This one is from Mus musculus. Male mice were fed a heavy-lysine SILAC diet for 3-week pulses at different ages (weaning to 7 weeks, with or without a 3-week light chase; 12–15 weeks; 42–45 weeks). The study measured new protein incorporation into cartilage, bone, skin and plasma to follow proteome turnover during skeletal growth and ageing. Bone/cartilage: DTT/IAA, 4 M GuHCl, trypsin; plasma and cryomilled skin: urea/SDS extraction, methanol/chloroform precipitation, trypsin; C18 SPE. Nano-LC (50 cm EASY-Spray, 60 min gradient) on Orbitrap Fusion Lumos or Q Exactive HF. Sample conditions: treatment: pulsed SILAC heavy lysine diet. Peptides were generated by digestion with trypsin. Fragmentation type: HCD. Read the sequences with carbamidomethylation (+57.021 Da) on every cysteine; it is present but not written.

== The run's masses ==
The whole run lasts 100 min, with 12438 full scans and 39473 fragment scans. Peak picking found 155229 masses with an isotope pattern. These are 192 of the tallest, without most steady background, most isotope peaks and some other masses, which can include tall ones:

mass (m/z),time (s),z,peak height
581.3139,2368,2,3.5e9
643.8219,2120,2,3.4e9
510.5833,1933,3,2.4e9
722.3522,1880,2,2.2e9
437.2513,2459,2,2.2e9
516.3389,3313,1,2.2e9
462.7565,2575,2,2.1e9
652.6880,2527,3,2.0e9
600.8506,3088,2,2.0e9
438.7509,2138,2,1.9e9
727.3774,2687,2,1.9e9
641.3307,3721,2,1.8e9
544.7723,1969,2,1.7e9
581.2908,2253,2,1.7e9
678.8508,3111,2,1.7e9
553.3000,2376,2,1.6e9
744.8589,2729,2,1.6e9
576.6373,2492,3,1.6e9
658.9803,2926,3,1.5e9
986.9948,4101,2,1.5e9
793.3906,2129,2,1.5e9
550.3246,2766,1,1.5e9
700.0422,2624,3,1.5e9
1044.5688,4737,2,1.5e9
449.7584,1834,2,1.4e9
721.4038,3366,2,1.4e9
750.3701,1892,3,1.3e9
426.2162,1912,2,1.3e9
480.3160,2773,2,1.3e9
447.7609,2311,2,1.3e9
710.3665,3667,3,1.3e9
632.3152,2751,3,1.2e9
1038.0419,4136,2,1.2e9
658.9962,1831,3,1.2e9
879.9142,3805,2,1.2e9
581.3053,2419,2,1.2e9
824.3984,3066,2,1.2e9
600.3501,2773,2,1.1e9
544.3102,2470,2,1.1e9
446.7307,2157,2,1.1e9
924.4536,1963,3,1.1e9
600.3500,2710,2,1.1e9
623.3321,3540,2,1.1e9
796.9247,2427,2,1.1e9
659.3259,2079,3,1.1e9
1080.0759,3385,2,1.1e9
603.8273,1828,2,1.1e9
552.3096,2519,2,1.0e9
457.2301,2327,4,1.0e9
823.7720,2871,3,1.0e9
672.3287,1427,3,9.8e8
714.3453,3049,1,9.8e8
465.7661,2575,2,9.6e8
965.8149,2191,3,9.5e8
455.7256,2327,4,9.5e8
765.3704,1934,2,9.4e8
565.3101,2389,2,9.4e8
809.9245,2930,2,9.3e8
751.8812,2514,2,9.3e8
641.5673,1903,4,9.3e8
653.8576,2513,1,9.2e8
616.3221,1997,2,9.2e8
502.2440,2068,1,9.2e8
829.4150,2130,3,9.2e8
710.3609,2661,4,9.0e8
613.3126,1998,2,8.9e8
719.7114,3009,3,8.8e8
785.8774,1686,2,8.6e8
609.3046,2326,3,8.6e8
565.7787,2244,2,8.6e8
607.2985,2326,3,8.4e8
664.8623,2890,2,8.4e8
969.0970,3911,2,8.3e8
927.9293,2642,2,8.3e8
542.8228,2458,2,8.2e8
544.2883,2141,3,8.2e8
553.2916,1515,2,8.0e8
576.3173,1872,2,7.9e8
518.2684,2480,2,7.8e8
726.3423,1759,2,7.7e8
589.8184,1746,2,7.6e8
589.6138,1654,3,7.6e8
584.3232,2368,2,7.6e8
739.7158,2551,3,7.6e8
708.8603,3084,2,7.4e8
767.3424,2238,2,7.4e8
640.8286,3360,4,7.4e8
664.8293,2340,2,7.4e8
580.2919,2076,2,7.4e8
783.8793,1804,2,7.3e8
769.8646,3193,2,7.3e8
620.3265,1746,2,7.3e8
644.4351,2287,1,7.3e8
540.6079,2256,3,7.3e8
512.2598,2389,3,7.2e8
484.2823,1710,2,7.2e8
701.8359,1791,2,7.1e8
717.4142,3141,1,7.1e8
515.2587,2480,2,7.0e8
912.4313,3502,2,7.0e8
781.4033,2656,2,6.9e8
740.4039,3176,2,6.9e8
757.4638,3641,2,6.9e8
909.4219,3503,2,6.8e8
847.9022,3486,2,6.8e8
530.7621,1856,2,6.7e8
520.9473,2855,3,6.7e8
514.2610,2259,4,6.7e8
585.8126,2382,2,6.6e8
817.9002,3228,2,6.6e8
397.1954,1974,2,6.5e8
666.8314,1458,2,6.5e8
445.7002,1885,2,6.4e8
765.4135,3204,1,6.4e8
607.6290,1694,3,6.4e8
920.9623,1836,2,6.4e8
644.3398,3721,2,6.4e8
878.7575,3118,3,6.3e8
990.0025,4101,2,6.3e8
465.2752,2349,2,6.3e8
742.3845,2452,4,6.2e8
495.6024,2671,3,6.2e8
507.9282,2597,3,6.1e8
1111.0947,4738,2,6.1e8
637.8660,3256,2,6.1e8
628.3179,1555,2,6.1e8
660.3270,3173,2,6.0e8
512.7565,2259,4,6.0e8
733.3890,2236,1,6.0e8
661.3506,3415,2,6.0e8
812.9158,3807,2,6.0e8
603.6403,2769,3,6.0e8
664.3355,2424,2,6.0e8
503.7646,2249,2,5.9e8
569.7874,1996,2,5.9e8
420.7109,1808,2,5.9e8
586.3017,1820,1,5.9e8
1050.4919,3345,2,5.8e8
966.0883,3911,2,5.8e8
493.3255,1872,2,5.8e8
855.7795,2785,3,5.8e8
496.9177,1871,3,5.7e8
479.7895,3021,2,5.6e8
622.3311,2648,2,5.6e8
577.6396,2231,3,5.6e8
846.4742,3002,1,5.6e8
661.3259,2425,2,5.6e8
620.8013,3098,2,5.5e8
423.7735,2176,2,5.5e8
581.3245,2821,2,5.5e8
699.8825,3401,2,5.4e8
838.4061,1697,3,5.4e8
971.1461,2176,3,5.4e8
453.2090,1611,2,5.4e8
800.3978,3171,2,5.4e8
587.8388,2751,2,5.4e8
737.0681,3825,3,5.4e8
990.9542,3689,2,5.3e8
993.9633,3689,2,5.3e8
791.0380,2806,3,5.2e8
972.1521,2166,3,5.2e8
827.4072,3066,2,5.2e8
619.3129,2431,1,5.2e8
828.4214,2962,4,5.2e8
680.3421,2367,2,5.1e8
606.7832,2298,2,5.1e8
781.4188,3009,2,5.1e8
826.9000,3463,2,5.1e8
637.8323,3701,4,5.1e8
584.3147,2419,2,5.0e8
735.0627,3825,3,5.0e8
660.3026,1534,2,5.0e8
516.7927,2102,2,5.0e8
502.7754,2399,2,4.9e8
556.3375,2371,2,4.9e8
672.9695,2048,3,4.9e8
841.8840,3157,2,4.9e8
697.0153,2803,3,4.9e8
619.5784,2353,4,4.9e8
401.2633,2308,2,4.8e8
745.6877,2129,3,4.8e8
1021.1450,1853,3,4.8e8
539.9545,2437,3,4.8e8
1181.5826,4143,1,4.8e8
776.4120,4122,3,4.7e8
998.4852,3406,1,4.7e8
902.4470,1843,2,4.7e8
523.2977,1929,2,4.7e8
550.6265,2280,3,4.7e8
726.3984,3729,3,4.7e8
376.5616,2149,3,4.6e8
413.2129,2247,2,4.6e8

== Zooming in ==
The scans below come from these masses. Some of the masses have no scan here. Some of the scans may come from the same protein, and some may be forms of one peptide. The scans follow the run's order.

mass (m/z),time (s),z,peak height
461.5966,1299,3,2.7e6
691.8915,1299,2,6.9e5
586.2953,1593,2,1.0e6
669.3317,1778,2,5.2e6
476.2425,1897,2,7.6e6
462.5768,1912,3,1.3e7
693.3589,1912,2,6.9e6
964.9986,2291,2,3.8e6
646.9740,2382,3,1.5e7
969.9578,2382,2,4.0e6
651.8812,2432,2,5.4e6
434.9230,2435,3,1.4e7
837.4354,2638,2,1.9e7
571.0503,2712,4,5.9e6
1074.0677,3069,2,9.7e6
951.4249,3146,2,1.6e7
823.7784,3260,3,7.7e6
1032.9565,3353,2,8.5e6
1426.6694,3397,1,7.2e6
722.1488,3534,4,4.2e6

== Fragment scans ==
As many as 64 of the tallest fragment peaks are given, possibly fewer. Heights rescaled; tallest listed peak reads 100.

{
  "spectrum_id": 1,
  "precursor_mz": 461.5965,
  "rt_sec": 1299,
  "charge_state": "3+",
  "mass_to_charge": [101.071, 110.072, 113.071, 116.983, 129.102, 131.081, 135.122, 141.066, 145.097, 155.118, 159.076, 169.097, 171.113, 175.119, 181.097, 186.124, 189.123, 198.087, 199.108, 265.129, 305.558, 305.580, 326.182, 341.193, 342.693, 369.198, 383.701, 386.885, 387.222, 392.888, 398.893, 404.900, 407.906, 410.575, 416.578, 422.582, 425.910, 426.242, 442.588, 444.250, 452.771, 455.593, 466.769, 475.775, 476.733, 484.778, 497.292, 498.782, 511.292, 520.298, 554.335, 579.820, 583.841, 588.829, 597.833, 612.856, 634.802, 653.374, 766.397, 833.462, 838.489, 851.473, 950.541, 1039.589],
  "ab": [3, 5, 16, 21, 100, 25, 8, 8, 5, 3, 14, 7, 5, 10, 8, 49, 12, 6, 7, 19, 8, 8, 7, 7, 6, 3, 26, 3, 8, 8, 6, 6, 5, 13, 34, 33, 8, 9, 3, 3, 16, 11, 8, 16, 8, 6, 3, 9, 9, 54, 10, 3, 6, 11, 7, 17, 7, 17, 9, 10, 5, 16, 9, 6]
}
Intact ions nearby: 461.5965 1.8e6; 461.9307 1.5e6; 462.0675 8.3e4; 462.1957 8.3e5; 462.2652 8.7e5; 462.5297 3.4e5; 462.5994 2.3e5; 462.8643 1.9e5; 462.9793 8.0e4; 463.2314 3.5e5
Best hit: GTGKPSRPSKPTVA
P(correct): 80%
Other contenders: something else (confidence 20%)
From: Titin (Ttn, A2ASS6), if the peptide is right
Ion assignments:
189.12	y2 +VA
387.22	y4 +PT
1039.59	y10
520.30	y10²⁺
612.86	y12²⁺ +GK
442.59	y13³⁺ +T
159.08	b2 +GT
342.69	b7²⁺
498.78	b10²⁺ +PSK
597.83	b12²⁺ +PT
171.11	y2-H2O
511.29	y10-H2O²⁺
141.07	b2-H2O
198.09	b3-H2O
326.18	b4-H2O
588.83	b12-H2O²⁺
131.08	a2
455.59	precursor-H2O³⁺
341.19	int(PSR)
653.37	int(PSRPSK)

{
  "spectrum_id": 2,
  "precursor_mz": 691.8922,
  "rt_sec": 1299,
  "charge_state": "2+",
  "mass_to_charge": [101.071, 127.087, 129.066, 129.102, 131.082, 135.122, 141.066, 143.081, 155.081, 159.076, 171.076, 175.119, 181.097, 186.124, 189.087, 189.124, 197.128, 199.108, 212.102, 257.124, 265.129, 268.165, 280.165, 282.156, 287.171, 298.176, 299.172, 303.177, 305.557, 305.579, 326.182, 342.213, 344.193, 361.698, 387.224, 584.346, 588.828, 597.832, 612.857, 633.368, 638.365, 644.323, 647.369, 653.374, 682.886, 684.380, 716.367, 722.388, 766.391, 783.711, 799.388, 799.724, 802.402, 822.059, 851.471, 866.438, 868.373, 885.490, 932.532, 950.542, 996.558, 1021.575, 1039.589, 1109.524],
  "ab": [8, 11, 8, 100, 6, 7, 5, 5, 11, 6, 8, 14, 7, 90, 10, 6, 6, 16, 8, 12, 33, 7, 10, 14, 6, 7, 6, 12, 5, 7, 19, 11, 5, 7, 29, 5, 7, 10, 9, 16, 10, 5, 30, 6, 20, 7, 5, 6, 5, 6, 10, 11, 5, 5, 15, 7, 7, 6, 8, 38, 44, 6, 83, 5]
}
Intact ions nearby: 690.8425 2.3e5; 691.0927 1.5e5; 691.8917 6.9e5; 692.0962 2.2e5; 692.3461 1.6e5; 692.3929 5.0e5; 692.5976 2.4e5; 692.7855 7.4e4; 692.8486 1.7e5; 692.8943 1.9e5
Best hit: GTGKPSRPSKPTVA
P(correct): 99%
From: Titin (Ttn, A2ASS6)
Ion assignments:
189.12	y2 +VA
387.22	y4 +PT
1039.59	y10
584.35	y11²⁺ +K
612.86	y12²⁺ +G
159.08	b2 +GT
344.19	b4 +GK
684.38	b7 +PSR
996.56	b10 +PSK
597.83	b12²⁺ +PT
647.37	b13²⁺ +V
1021.58	y10-H2O
141.07	b2-H2O
326.18	b4-H2O
588.83	b12-H2O²⁺
638.37	b13-H2O²⁺
131.08	a2
682.89	precursor-H2O²⁺
280.17	int(PTV-H2O)
287.17	int(TGK)
298.18	int(PTV)
653.37	int(PSRPSK)

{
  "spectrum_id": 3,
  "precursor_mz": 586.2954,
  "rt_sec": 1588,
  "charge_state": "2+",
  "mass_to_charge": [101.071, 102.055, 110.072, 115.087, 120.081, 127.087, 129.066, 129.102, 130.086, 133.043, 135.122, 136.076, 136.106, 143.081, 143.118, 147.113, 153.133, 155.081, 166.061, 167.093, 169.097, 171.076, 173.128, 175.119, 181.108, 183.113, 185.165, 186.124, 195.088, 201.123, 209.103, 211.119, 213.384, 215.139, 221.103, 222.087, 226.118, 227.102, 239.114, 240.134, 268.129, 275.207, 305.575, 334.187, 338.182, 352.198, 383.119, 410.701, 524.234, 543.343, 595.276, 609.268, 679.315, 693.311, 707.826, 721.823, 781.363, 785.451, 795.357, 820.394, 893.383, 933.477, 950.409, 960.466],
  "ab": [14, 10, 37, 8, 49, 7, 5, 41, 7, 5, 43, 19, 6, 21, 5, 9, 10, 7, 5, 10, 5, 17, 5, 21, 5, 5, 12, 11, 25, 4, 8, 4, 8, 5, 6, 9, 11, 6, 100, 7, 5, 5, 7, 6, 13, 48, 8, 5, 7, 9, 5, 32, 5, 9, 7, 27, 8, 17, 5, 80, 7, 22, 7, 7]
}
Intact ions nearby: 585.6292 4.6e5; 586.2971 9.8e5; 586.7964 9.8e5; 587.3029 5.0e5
Best hit: THLPQGAEYR
P(correct): 99%
From: Titin (Ttn, A2ASS6)
Ion assignments:
175.12	y1 +R
338.18	y2 +Y
820.39	y7
410.70	y7²⁺
933.48	y8 +L
239.11	b2 +TH
352.20	b3 +L
221.10	b2-H2O
334.19	b3-H2O
211.12	a2
101.07	Imm-Q
102.06	Imm-E
110.07	Imm-H
136.08	Imm-Y

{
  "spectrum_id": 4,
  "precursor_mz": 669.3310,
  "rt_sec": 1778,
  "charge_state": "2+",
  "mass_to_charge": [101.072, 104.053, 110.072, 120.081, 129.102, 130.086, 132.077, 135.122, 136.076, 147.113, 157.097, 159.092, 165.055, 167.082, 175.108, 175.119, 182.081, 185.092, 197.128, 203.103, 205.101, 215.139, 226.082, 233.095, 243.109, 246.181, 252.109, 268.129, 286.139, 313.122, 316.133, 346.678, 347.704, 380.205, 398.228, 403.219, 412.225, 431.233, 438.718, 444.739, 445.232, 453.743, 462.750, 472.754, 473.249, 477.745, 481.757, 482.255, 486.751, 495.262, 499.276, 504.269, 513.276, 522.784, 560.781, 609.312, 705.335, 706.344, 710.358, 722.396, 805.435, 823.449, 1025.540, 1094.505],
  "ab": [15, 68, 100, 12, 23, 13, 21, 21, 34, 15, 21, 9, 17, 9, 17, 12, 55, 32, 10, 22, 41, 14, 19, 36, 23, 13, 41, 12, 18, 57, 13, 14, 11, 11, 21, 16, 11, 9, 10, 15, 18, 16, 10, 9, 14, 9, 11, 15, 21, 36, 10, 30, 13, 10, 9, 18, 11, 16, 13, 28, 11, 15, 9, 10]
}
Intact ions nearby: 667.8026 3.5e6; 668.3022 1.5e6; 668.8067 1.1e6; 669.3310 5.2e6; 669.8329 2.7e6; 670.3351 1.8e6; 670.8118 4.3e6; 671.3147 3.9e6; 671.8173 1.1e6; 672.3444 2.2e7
Best hit: HNKTQITTTMY
P(correct): 99%
From: Titin (Ttn, A2ASS6)
Ion assignments:
182.08	y1 +Y
313.12	y2 +M
252.11	b2 +HN
380.21	b3 +K
609.31	b5 +TQ
722.40	b6 +I
823.45	b7 +T
412.23	b7²⁺
462.75	b8²⁺ +T
1025.54	b9 +T
513.28	b9²⁺
805.44	b7-H2O
403.22	b7-H2O²⁺
453.74	b8-H2O²⁺
504.27	b9-H2O²⁺
175.11	int(TT-CO)
185.09	int(TT-H2O)
197.13	int(IT-H2O)
203.10	int(TT)
205.10	int(TM-CO)
215.14	int(IT)
233.10	int(TM)
101.07	Imm-Q
104.05	Imm-M
110.07	Imm-H
136.08	Imm-Y

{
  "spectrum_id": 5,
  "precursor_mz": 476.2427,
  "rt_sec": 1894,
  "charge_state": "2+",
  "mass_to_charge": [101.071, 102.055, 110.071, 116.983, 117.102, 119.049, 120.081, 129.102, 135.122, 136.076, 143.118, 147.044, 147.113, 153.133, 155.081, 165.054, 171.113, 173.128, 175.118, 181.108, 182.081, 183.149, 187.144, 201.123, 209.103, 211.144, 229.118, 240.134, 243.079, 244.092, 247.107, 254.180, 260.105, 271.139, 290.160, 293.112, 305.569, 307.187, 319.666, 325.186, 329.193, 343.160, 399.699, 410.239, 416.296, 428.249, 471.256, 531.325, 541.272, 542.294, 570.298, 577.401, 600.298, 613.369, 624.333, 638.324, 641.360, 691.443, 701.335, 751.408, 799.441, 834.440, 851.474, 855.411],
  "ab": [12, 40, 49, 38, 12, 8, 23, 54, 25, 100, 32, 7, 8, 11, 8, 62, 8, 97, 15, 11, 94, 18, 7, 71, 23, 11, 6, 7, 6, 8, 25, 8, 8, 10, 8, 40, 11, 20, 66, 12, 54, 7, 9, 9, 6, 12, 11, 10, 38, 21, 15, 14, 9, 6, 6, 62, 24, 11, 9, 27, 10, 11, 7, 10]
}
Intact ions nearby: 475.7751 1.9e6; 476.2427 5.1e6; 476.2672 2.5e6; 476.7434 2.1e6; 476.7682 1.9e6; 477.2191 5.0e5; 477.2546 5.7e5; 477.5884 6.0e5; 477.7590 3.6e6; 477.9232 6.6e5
Best hit: GLKENVEY
P(correct): 98%
From: Titin (Ttn, A2ASS6)
Ion assignments:
182.08	y1 +Y
171.11	b2 +GL
428.25	b4 +KE
542.29	b5 +N
641.36	b6 +V
293.11	y2-H2O
410.24	b4-H2O
624.33	b6-NH3
143.12	a2
613.37	a6
343.16	int(ENV)
471.26	int(KENV)
102.06	Imm-E
136.08	Imm-Y

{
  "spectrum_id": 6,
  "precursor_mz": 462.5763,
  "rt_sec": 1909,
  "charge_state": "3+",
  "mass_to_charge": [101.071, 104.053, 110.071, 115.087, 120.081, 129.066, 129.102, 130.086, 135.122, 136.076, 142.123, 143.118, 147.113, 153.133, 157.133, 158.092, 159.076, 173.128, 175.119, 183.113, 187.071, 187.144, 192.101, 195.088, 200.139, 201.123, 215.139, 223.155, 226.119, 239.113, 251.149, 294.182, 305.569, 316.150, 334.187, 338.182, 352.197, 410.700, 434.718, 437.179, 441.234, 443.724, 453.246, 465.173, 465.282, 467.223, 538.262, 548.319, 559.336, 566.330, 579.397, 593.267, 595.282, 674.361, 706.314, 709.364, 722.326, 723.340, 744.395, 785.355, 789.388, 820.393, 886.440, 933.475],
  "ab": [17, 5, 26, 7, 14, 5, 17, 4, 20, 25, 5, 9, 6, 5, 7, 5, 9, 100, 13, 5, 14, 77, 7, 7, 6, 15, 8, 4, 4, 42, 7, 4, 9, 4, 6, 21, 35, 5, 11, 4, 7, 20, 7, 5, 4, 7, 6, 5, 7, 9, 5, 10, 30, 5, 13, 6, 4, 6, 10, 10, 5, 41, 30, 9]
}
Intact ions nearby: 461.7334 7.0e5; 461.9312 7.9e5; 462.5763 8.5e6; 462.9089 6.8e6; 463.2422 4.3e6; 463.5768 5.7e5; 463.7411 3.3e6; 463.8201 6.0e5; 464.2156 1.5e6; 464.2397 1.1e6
Against scan 3, the neutral mass is about 214.13 Da heavier. Shared peaks include that scan's y1, y2, y7, y7²⁺ and y8. Shifted by that mass: scan 3's b2 to 453.25 (b4 here), b3 to 566.33 (b5 here).
Best hit: TLTHLPQGAEYR
P(correct): 98%
From: Titin (Ttn, A2ASS6)
Ion assignments:
175.12	y1 +R
338.18	y2 +Y
467.22	y3 +E
538.26	y4 +A
595.28	y5 +G
723.34	y6 +Q
820.39	y7 +P
410.70	y7²⁺
933.48	y8 +L
215.14	b2 +TL
453.25	b4 +TH
566.33	b5 +L
158.09	y1-NH3
706.31	y6-NH3
548.32	b5-H2O
187.14	a2
334.19	int(LTH-H2O)
352.20	int(LTH)
465.28	int(LTHL)
101.07	Imm-Q
110.07	Imm-H
136.08	Imm-Y

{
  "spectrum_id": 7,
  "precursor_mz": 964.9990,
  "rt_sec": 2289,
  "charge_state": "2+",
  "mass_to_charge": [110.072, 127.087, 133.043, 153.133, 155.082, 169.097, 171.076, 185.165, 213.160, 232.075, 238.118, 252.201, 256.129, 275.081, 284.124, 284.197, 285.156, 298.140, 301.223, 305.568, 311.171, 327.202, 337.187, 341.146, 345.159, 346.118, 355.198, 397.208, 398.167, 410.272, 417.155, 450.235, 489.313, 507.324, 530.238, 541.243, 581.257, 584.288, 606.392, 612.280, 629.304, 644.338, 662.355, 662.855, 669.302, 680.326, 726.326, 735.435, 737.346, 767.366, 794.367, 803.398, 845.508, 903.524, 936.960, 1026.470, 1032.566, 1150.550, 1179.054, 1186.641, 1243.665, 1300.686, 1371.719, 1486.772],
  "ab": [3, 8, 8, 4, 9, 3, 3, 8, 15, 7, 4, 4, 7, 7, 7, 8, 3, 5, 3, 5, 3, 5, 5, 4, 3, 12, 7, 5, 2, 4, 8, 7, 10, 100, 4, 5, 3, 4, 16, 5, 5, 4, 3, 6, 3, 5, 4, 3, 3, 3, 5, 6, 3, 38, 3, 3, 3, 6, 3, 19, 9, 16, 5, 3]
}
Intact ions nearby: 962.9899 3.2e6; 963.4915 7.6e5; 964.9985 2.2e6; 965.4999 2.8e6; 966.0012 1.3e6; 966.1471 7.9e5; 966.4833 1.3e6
Best hit: VLACNAGGPGEPAEVPGTVK(+6.02)
P(correct): 99%
From: Titin (Ttn, A2ASS6)
Ion assignments:
153.13	y1 +K(+6.02)
252.20	y2 +V
410.27	y4 +GT
507.32	y5 +P
606.39	y6 +V
735.44	y7 +E
903.52	y9 +PA
1032.57	y10 +E
1186.64	y12 +PG
1243.67	y13 +G
1300.69	y14 +G
1371.72	y15 +A
213.16	b2 +VL
284.20	b3 +A
629.30	b6 +CNA
1026.47	b11
489.31	y5-H2O
541.24	b5-NH3
612.28	b6-NH3
669.30	b7-NH3
726.33	b8-NH3
185.17	a2
127.09	int(GP-CO)
155.08	int(GP)
169.10	int(PA)
232.08	int(AC)
238.12	int(PGT-H2O)
256.13	int(PGT)
275.08	int(CN)
284.12	int(PGE)
298.14	int(EPA)
341.15	int(GPGE)
345.16	int(LAC)
346.12	int(ACN)
355.20	int(VPGT)
397.21	int(PAEV)
417.16	int(ACNA)
581.26	int(PGEPAE)
133.04	Imm-C(cam)

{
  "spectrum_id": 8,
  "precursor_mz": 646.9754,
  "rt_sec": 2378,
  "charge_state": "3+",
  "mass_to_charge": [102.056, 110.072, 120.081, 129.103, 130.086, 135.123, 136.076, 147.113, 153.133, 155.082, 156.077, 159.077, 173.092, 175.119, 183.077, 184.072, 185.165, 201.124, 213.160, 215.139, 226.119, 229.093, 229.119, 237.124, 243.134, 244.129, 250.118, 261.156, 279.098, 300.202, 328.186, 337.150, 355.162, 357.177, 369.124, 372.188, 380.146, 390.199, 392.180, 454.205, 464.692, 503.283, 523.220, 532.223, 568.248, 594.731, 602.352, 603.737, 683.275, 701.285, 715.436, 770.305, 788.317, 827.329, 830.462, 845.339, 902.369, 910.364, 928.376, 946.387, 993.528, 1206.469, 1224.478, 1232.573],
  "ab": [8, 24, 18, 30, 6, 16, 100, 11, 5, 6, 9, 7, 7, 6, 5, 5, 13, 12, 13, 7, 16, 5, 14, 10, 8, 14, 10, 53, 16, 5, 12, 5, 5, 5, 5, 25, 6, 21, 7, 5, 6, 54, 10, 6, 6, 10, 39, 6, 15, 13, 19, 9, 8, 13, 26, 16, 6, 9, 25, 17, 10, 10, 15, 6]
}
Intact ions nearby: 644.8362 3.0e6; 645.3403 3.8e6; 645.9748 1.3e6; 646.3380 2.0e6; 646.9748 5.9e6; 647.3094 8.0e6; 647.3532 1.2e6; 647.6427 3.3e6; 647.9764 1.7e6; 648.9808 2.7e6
Best hit: EADRNDSGTYDLVLENK
P(correct): 99%
From: Titin (Ttn, A2ASS6)
Ion assignments:
147.11	y1 +K
261.16	y2 +N
390.20	y3 +E
503.28	y4 +L
602.35	y5 +V
715.44	y6 +L
830.46	y7 +D
993.53	y8 +Y
701.29	b6
788.32	b7 +S
845.34	b8 +G
946.39	b9 +T
1224.48	b11 +YD
129.10	y1-H2O
130.09	y1-NH3
244.13	y2-NH3
372.19	y3-H2O
183.08	b2-H2O
454.21	b4-H2O
568.25	b5-H2O
683.28	b6-H2O
770.31	b7-H2O
827.33	b8-H2O
928.38	b9-H2O
464.69	b9-H2O²⁺
1206.47	b11-H2O
603.74	b11-H2O²⁺
102.06	a1
173.09	a2
159.08	int(GT)
185.17	int(LV-CO)
201.12	int(DL-CO)
213.16	int(LV)
215.14	int(LE-CO)
229.12	int(DL)
243.13	int(LE)
279.10	int(YD)
328.19	int(DLV)
357.18	int(LEN)
380.15	int(TYD)
392.18	int(YDL)
136.08	Imm-Y

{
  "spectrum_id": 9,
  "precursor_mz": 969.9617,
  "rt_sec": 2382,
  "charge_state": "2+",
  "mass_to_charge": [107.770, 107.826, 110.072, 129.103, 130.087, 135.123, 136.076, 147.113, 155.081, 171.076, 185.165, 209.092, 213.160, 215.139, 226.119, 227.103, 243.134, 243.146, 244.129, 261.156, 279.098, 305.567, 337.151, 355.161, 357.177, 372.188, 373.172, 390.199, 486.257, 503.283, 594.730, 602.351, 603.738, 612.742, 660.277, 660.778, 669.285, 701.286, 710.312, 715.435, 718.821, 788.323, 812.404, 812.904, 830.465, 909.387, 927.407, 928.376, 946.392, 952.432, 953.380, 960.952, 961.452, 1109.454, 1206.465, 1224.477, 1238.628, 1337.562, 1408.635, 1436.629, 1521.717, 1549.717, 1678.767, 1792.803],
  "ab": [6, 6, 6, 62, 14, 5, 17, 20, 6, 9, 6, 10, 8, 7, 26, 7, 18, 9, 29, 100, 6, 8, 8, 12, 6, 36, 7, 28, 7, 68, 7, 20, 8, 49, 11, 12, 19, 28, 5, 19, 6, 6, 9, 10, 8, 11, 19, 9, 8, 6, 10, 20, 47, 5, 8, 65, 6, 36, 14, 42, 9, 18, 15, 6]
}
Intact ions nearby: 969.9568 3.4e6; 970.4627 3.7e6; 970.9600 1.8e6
Same neutral mass as scan 8, in a different charge state and at about the same time. The peaks in common include scan 8's b11, y1, y2, y3, y4, y5, y6 and y7.
Best hit: EADRNDSGTYDLVLENK
P(correct): 90%
From: Titin (Ttn, A2ASS6)
Ion assignments:
147.11	y1 +K
261.16	y2 +N
390.20	y3 +E
503.28	y4 +L
602.35	y5 +V
715.44	y6 +L
830.47	y7 +D
1238.63	y11
812.40	y14²⁺ +RND
701.29	b6
788.32	b7 +S
946.39	b9 +GT
1109.45	b10 +Y
1224.48	b11 +D
612.74	b11²⁺
1337.56	b12 +L
669.29	b12²⁺
1436.63	b13 +V
718.82	b13²⁺
1549.72	b14 +L
1678.77	b15 +E
1792.80	b16 +N
129.10	y1-H2O
130.09	y1-NH3
243.15	y2-H2O
244.13	y2-NH3
372.19	y3-H2O
373.17	y3-NH3
486.26	y4-NH3
928.38	b9-H2O
1206.47	b11-H2O
603.74	b11-H2O²⁺
660.28	b12-H2O²⁺
660.78	b12-NH3²⁺
710.31	b13-NH3²⁺
1408.64	a13
1521.72	a14
960.95	precursor-H2O²⁺
961.45	precursor-NH3²⁺
185.17	int(LV-CO)
213.16	int(LV)
215.14	int(LE-CO)
243.13	int(LE)
279.10	int(YD)
357.18	int(LEN)
136.08	Imm-Y
812.90	y14²⁺ iso1

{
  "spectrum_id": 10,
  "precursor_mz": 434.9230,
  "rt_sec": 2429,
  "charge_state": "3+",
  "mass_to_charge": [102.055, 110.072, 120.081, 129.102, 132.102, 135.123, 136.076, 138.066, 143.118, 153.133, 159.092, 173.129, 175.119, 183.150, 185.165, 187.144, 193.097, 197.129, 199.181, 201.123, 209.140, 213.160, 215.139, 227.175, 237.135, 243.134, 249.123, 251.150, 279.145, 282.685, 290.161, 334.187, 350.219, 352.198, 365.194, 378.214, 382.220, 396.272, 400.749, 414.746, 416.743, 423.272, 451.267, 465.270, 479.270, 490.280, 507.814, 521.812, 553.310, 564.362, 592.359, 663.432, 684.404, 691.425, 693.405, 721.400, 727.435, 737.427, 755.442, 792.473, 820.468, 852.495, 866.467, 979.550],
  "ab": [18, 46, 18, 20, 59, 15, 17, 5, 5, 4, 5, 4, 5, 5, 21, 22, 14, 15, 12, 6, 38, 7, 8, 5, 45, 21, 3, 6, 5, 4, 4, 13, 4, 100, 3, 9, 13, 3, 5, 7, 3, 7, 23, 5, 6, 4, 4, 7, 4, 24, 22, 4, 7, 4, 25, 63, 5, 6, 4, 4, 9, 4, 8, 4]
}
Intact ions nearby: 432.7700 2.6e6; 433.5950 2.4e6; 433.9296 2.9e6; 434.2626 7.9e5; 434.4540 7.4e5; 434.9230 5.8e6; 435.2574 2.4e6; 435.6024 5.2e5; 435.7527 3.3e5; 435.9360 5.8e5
Best hit: TIHVPAGRPIEL
P(correct): 99%
From: Titin (Ttn, A2ASS6)
Ion assignments:
132.10	y1 +L
684.40	y6
755.44	y7 +A
852.50	y8 +P
215.14	b2 +TI
352.20	b3 +H
451.27	b4 +V
416.74	b8²⁺
465.27	b9²⁺ +P
521.81	b10²⁺ +I
243.13	y2-H2O
737.43	y7-H2O
197.13	b2-H2O
334.19	b3-H2O
187.14	a2
423.27	a4
209.14	int(HV-CO)
237.14	int(HV)
251.15	int(IH)
350.22	int(IHV)
382.22	int(PAGR)
479.27	int(PAGRP)
592.36	int(PAGRPI)
102.06	Imm-E
110.07	Imm-H

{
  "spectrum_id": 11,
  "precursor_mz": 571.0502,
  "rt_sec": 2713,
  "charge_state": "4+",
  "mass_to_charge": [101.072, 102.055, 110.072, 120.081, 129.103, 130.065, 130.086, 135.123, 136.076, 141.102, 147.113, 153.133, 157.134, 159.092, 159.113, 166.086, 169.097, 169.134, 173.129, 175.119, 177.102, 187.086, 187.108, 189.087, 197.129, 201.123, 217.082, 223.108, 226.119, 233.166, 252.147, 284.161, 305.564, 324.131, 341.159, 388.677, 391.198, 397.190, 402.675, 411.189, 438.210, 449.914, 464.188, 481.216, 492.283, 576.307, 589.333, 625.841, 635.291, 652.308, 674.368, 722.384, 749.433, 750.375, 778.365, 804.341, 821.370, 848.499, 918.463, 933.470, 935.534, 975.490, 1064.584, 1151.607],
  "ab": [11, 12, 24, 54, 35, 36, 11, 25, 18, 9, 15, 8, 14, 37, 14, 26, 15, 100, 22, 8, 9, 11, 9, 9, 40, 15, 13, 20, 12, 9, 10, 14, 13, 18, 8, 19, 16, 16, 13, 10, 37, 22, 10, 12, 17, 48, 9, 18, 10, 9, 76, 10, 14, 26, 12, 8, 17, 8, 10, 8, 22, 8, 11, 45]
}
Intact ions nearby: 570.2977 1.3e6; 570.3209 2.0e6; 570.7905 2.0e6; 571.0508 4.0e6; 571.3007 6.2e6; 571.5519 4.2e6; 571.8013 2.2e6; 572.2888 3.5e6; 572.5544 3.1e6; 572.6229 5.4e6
Best hit: DAHR(+0.98)PGWLPVSESVTRPTFK
P(correct): 90%
From: Titin (Ttn, A2ASS6)
Ion assignments:
147.11	y1 +K
492.28	y4 +PTF
749.43	y6 +TR
848.50	y7 +V
935.53	y8 +S
1064.58	y9 +E
1151.61	y10 +S
576.31	y10²⁺
625.84	y11²⁺ +V
674.37	y12²⁺ +P
449.91	y12³⁺
324.13	b3 +DAH
481.22	b4 +R(+0.98)
635.29	b6 +PG
821.37	b7 +W
411.19	b7²⁺
129.10	y1-H2O
130.09	y1-NH3
464.19	b4-NH3
804.34	b7-NH3
402.68	b7-NH3²⁺
159.11	int(VS-CO)
169.10	int(VS-H2O)
169.13	int(PV-CO)
173.13	int(VT-CO)
187.11	int(VS)
189.09	int(SE-CO)
197.13	int(PV)
201.12	int(VT)
217.08	int(SE)
284.16	int(PVS)
341.16	int(PGW)
102.06	Imm-E
110.07	Imm-H
120.08	Imm-F
159.09	Imm-W

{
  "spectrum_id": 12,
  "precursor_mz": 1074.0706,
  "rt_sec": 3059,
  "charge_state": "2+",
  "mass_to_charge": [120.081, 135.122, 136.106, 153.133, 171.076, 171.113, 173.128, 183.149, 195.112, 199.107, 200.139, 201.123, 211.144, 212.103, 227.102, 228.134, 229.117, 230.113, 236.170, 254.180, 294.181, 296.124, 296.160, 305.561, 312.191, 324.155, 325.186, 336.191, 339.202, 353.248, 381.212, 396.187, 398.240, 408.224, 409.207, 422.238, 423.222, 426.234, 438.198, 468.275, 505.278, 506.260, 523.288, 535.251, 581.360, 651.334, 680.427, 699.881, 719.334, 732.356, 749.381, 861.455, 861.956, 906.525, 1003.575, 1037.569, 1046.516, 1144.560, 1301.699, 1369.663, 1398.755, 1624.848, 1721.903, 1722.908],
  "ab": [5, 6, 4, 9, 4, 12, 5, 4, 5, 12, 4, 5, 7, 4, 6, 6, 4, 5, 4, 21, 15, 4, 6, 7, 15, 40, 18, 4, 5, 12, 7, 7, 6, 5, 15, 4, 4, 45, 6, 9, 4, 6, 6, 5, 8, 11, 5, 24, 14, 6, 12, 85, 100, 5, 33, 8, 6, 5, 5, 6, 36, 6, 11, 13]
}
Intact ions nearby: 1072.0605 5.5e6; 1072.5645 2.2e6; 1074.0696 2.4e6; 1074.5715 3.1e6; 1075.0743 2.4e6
Best hit: TPLNPPEPPSNPPEVLDVTK(+6.02)
P(correct): 99%
From: Titin (Ttn, A2ASS6)
Ion assignments:
153.13	y1 +K(+6.02)
254.18	y2 +T
353.25	y3 +V
468.28	y4 +D
581.36	y5 +L
680.43	y6 +V
906.53	y8 +PE
1003.58	y9 +P
1301.70	y12 +PSN
1398.76	y13 +P
699.88	y13²⁺
1624.85	y15 +PE
1721.90	y16 +P
861.46	y16²⁺
199.11	b2 +TP
312.19	b3 +L
426.23	b4 +N
523.29	b5 +P
749.38	b7 +PE
1144.56	b11
135.12	y1-H2O
136.11	y1-NH3
236.17	y2-H2O
294.18	b3-H2O
408.22	b4-H2O
409.21	b4-NH3
505.28	b5-H2O
506.26	b5-NH3
732.36	b7-NH3
171.11	a2
398.24	a4
173.13	int(VT-CO)
183.15	int(PL-CO)
195.11	int(PP)
200.14	int(LN-CO)
201.12	int(VT)
211.14	int(PL)
212.10	int(NP)
227.10	int(PE)
228.13	int(LN)
229.12	int(EV)
324.16	int(PPE)
325.19	int(PLN)
396.19	int(PPSN)
422.24	int(PLNP)
423.22	int(PPEV)
438.20	int(NPPE)
651.33	int(PPEVLD)
861.96	y16²⁺ iso1
1722.91	y16 iso1

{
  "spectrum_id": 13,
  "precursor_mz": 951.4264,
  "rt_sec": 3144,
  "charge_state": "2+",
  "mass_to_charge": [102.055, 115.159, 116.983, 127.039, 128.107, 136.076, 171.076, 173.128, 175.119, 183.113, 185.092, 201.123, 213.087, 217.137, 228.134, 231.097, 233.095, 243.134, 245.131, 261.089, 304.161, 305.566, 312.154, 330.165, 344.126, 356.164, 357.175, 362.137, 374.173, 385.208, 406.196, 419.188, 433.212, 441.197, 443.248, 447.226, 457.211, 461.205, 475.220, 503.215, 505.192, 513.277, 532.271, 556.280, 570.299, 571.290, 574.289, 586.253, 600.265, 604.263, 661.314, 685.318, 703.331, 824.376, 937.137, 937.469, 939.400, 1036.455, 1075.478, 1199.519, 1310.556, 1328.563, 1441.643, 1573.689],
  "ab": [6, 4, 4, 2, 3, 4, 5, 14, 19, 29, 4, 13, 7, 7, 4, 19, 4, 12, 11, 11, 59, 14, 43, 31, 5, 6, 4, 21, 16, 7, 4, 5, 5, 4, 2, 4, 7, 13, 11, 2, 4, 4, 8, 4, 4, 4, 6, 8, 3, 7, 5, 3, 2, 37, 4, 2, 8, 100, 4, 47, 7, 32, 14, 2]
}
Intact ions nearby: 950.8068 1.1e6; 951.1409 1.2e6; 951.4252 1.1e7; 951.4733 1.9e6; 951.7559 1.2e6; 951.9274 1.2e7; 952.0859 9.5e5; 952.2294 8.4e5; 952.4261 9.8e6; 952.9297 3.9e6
Best hit: VTEMLEYPDYELDER
P(correct): 99%
From: Titin (Ttn, A2ASS6)
Ion assignments:
175.12	y1 +R
304.16	y2 +E
419.19	y3 +D
532.27	y4 +L
661.31	y5 +E
824.38	y6 +Y
939.40	y7 +D
1036.46	y8 +P
1199.52	y9 +Y
600.27	y9²⁺
1328.56	y10 +E
1441.64	y11 +L
201.12	b2 +VT
330.17	b3 +E
461.21	b4 +M
574.29	b5 +L
703.33	b6 +E
1310.56	y10-H2O
183.11	b2-H2O
312.15	b3-H2O
556.28	b5-H2O
685.32	b6-H2O
173.13	a2
433.21	a4
185.09	int(PD-CO)
213.09	int(PD)
217.14	int(ML-CO)
231.10	int(TE)
233.10	int(EM-CO)
243.13	int(LE)
245.13	int(ML)
261.09	int(EM)
344.13	int(TEM-H2O)
356.16	int(EML-H2O)
362.14	int(TEM)
374.17	int(EML)
406.20	int(LEY)
475.22	int(TEML)
503.22	int(EMLE)
505.19	int(EYPD)
102.06	Imm-E
136.08	Imm-Y

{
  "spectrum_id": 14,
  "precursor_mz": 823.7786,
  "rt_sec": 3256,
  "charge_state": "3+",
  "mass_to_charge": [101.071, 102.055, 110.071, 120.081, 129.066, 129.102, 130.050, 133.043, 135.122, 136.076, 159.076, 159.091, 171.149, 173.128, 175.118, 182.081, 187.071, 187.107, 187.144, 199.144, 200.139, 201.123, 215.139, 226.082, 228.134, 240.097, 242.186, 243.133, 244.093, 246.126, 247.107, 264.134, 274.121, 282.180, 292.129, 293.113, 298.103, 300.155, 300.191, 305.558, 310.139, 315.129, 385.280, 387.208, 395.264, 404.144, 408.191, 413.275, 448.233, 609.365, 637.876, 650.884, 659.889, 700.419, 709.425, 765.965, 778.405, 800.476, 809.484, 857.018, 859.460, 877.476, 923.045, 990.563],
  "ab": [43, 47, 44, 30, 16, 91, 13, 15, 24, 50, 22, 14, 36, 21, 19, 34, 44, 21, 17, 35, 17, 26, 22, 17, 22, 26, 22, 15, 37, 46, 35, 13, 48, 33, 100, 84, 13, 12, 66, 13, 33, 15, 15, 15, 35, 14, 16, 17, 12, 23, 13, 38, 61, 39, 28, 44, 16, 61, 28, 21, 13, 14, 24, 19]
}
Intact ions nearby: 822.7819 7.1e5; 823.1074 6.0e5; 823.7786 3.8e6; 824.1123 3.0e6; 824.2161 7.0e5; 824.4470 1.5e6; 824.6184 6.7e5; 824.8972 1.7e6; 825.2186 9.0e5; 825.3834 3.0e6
Best hit: VVTLKPTVLEHTVISLNEGEQY
P(correct): 99%
From: Titin (Ttn, A2ASS6)
Ion assignments:
182.08	y1 +Y
310.14	y2 +Q
199.14	b2 +VV
300.19	b3 +T
413.28	b4 +L
609.37	b11²⁺
659.89	b12²⁺ +T
709.43	b13²⁺ +V
765.97	b14²⁺ +I
809.48	b15²⁺ +S
923.05	b17²⁺ +LN
292.13	y2-H2O
293.11	y2-NH3
282.18	b3-H2O
395.26	b4-H2O
650.88	b12-H2O²⁺
700.42	b13-H2O²⁺
800.48	b15-H2O²⁺
857.02	b16-H2O²⁺
171.15	a2
385.28	a4
159.08	int(EG-CO)
173.13	int(VT-CO)
187.07	int(EG)
187.14	int(TL-CO)
200.14	int(LN-CO)
201.12	int(VT)
215.14	int(TL)
226.08	int(NE-H2O)
228.13	int(LN)
242.19	int(LK)
243.13	int(LE)
244.09	int(NE)
315.13	int(GEQ)
101.07	Imm-Q
102.06	Imm-E
110.07	Imm-H
136.08	Imm-Y

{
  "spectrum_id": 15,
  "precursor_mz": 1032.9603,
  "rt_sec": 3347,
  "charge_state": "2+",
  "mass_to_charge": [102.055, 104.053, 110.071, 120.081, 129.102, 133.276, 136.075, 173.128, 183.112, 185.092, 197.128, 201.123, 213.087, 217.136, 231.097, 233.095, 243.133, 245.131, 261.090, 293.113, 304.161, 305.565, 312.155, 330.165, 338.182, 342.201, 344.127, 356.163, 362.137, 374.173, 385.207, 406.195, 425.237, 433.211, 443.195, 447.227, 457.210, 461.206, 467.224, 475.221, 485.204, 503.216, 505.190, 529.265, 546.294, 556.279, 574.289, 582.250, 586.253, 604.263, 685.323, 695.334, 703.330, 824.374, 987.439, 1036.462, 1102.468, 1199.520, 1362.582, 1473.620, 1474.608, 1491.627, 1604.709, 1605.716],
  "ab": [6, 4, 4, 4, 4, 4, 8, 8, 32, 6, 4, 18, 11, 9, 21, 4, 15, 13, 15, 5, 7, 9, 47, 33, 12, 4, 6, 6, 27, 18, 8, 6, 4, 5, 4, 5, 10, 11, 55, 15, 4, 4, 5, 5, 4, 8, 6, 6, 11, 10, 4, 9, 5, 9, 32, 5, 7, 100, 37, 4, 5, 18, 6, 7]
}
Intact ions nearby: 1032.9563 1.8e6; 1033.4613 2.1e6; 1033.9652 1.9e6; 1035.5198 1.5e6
Against scan 13, the neutral mass is about 163.07 Da heavier. The peaks in common include scan 13's b2, b3, b4, b5 and b6. Moved by the same mass: scan 13's y1 to 338.18 (y2 here), y2 to 467.22 (y3 here), y3 to 582.25 (y4 here), y4 to 695.33 (y5 here), y5 to 824.37 (y6 here).
Best hit: VTEMLEYPDYELDERY
P(correct): 99%
From: Titin (Ttn, A2ASS6)
Ion assignments:
338.18	y2 +RY
467.22	y3 +E
582.25	y4 +D
695.33	y5 +L
824.37	y6 +E
987.44	y7 +Y
1102.47	y8 +D
1199.52	y9 +P
1362.58	y10 +Y
1491.63	y11 +E
1604.71	y12 +L
201.12	b2 +VT
330.17	b3 +E
461.21	b4 +M
574.29	b5 +L
703.33	b6 +E
1473.62	y11-H2O
1474.61	y11-NH3
183.11	b2-H2O
312.16	b3-H2O
443.20	b4-H2O
556.28	b5-H2O
685.32	b6-H2O
173.13	a2
433.21	a4
546.29	a5
185.09	int(PD-CO)
213.09	int(PD)
217.14	int(ML-CO)
231.10	int(TE)
233.10	int(EM-CO)
243.13	int(LE)
245.13	int(ML)
261.09	int(EM)
293.11	int(EY)
344.13	int(TEM-H2O)
356.16	int(EML-H2O)
362.14	int(TEM)
374.17	int(EML)
406.20	int(LEY)
475.22	int(TEML)
503.22	int(EMLE)
505.19	int(EYPD)
102.06	Imm-E
104.05	Imm-M
136.08	Imm-Y
1605.72	y12 iso1

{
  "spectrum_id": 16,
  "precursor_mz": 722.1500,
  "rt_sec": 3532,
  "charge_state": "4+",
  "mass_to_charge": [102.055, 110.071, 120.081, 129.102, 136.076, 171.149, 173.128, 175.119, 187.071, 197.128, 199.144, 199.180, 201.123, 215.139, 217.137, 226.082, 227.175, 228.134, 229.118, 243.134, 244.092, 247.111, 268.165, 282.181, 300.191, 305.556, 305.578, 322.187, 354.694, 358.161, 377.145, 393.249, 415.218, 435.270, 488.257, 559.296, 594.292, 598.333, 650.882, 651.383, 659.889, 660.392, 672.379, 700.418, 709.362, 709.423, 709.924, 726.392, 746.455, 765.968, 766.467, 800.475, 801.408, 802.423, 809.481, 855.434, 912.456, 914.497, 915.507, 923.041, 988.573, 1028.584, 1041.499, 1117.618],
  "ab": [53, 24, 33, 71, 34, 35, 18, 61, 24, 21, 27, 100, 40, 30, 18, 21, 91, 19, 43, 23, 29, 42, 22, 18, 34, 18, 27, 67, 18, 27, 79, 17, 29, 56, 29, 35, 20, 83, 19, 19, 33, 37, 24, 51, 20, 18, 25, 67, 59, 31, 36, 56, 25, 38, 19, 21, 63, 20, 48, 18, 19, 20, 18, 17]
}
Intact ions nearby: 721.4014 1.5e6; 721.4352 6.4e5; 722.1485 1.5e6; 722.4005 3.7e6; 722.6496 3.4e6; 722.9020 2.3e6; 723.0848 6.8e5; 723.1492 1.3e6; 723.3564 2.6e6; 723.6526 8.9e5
Against scan 14, the neutral mass is about 416.26 Da heavier. Recurring here: scan 14's b2, b3, b12²⁺, b13²⁺, b14²⁺, b15²⁺ and b17²⁺. Moved by the same mass: scan 14's y1 to 598.33 (y4 here), y2 to 726.39 (y5 here).
Best hit: VVTLKPTVLEHTVISLNEGEQYLFR
P(correct): 99%
From: Titin (Ttn, A2ASS6)
Ion assignments:
175.12	y1 +R
322.19	y2 +F
435.27	y3 +L
598.33	y4 +Y
726.39	y5 +Q
855.43	y6 +E
912.46	y7 +G
1041.50	y8 +E
199.14	b2 +VV
300.19	b3 +T
659.89	b12²⁺
709.42	b13²⁺ +V
765.97	b14²⁺ +I
809.48	b15²⁺ +S
923.04	b17²⁺ +LN
709.36	y5-NH3
282.18	b3-H2O
650.88	b12-H2O²⁺
700.42	b13-H2O²⁺
800.48	b15-H2O²⁺
171.15	a2
173.13	int(VT-CO)
187.07	int(EG)
197.13	int(TL-H2O)
201.12	int(VT)
215.14	int(TL)
226.08	int(NE-H2O)
228.13	int(LN)
243.13	int(LE)
244.09	int(NE)
102.06	Imm-E
110.07	Imm-H
120.08	Imm-F
136.08	Imm-Y
651.38	b12-H2O²⁺ iso1
660.39	b12²⁺ iso1
709.92	b13²⁺ iso1
766.47	b14²⁺ iso1

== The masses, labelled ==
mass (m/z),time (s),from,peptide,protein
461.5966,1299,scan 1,GTGKPSRPSKPTVA (uncertain),"Ttn, if the peptide is right"
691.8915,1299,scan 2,GTGKPSRPSKPTVA,Ttn
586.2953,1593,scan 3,THLPQGAEYR,Ttn
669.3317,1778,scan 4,HNKTQITTTMY,Ttn
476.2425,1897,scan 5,GLKENVEY,Ttn
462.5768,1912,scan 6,TLTHLPQGAEYR,Ttn
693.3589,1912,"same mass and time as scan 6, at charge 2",TLTHLPQGAEYR,Ttn
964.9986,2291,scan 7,VLACNAGGPGEPAEVPGTVK(+6.02),Ttn
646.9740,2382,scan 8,EADRNDSGTYDLVLENK,Ttn
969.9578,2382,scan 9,EADRNDSGTYDLVLENK,Ttn
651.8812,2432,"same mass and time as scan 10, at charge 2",TIHVPAGRPIEL,Ttn
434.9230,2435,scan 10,TIHVPAGRPIEL,Ttn
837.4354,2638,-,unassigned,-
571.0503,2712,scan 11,DAHR(+0.98)PGWLPVSESVTRPTFK,Ttn
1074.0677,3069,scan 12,TPLNPPEPPSNPPEVLDVTK(+6.02),Ttn
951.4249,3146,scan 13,VTEMLEYPDYELDER,Ttn
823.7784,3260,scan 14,VVTLKPTVLEHTVISLNEGEQY,Ttn
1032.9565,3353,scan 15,VTEMLEYPDYELDERY,Ttn
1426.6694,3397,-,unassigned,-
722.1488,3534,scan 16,VVTLKPTVLEHTVISLNEGEQYLFR,Ttn

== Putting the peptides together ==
- Scans 2, 3, 4, 5, 6, 7, 8, 9, 10, 11, 12, 13, 14, 15 and 16: 14 peptides of Titin (Ttn, A2ASS6). These scans cover residues 31473-31497, 31536-31547, 31662-31681, 31802-31815, 31882-31893, 31896-31931, 31985-32001, 32080-32087, 32113-32132 and 32168-32178 of its 35213 residues. Scan 1 may belong here too.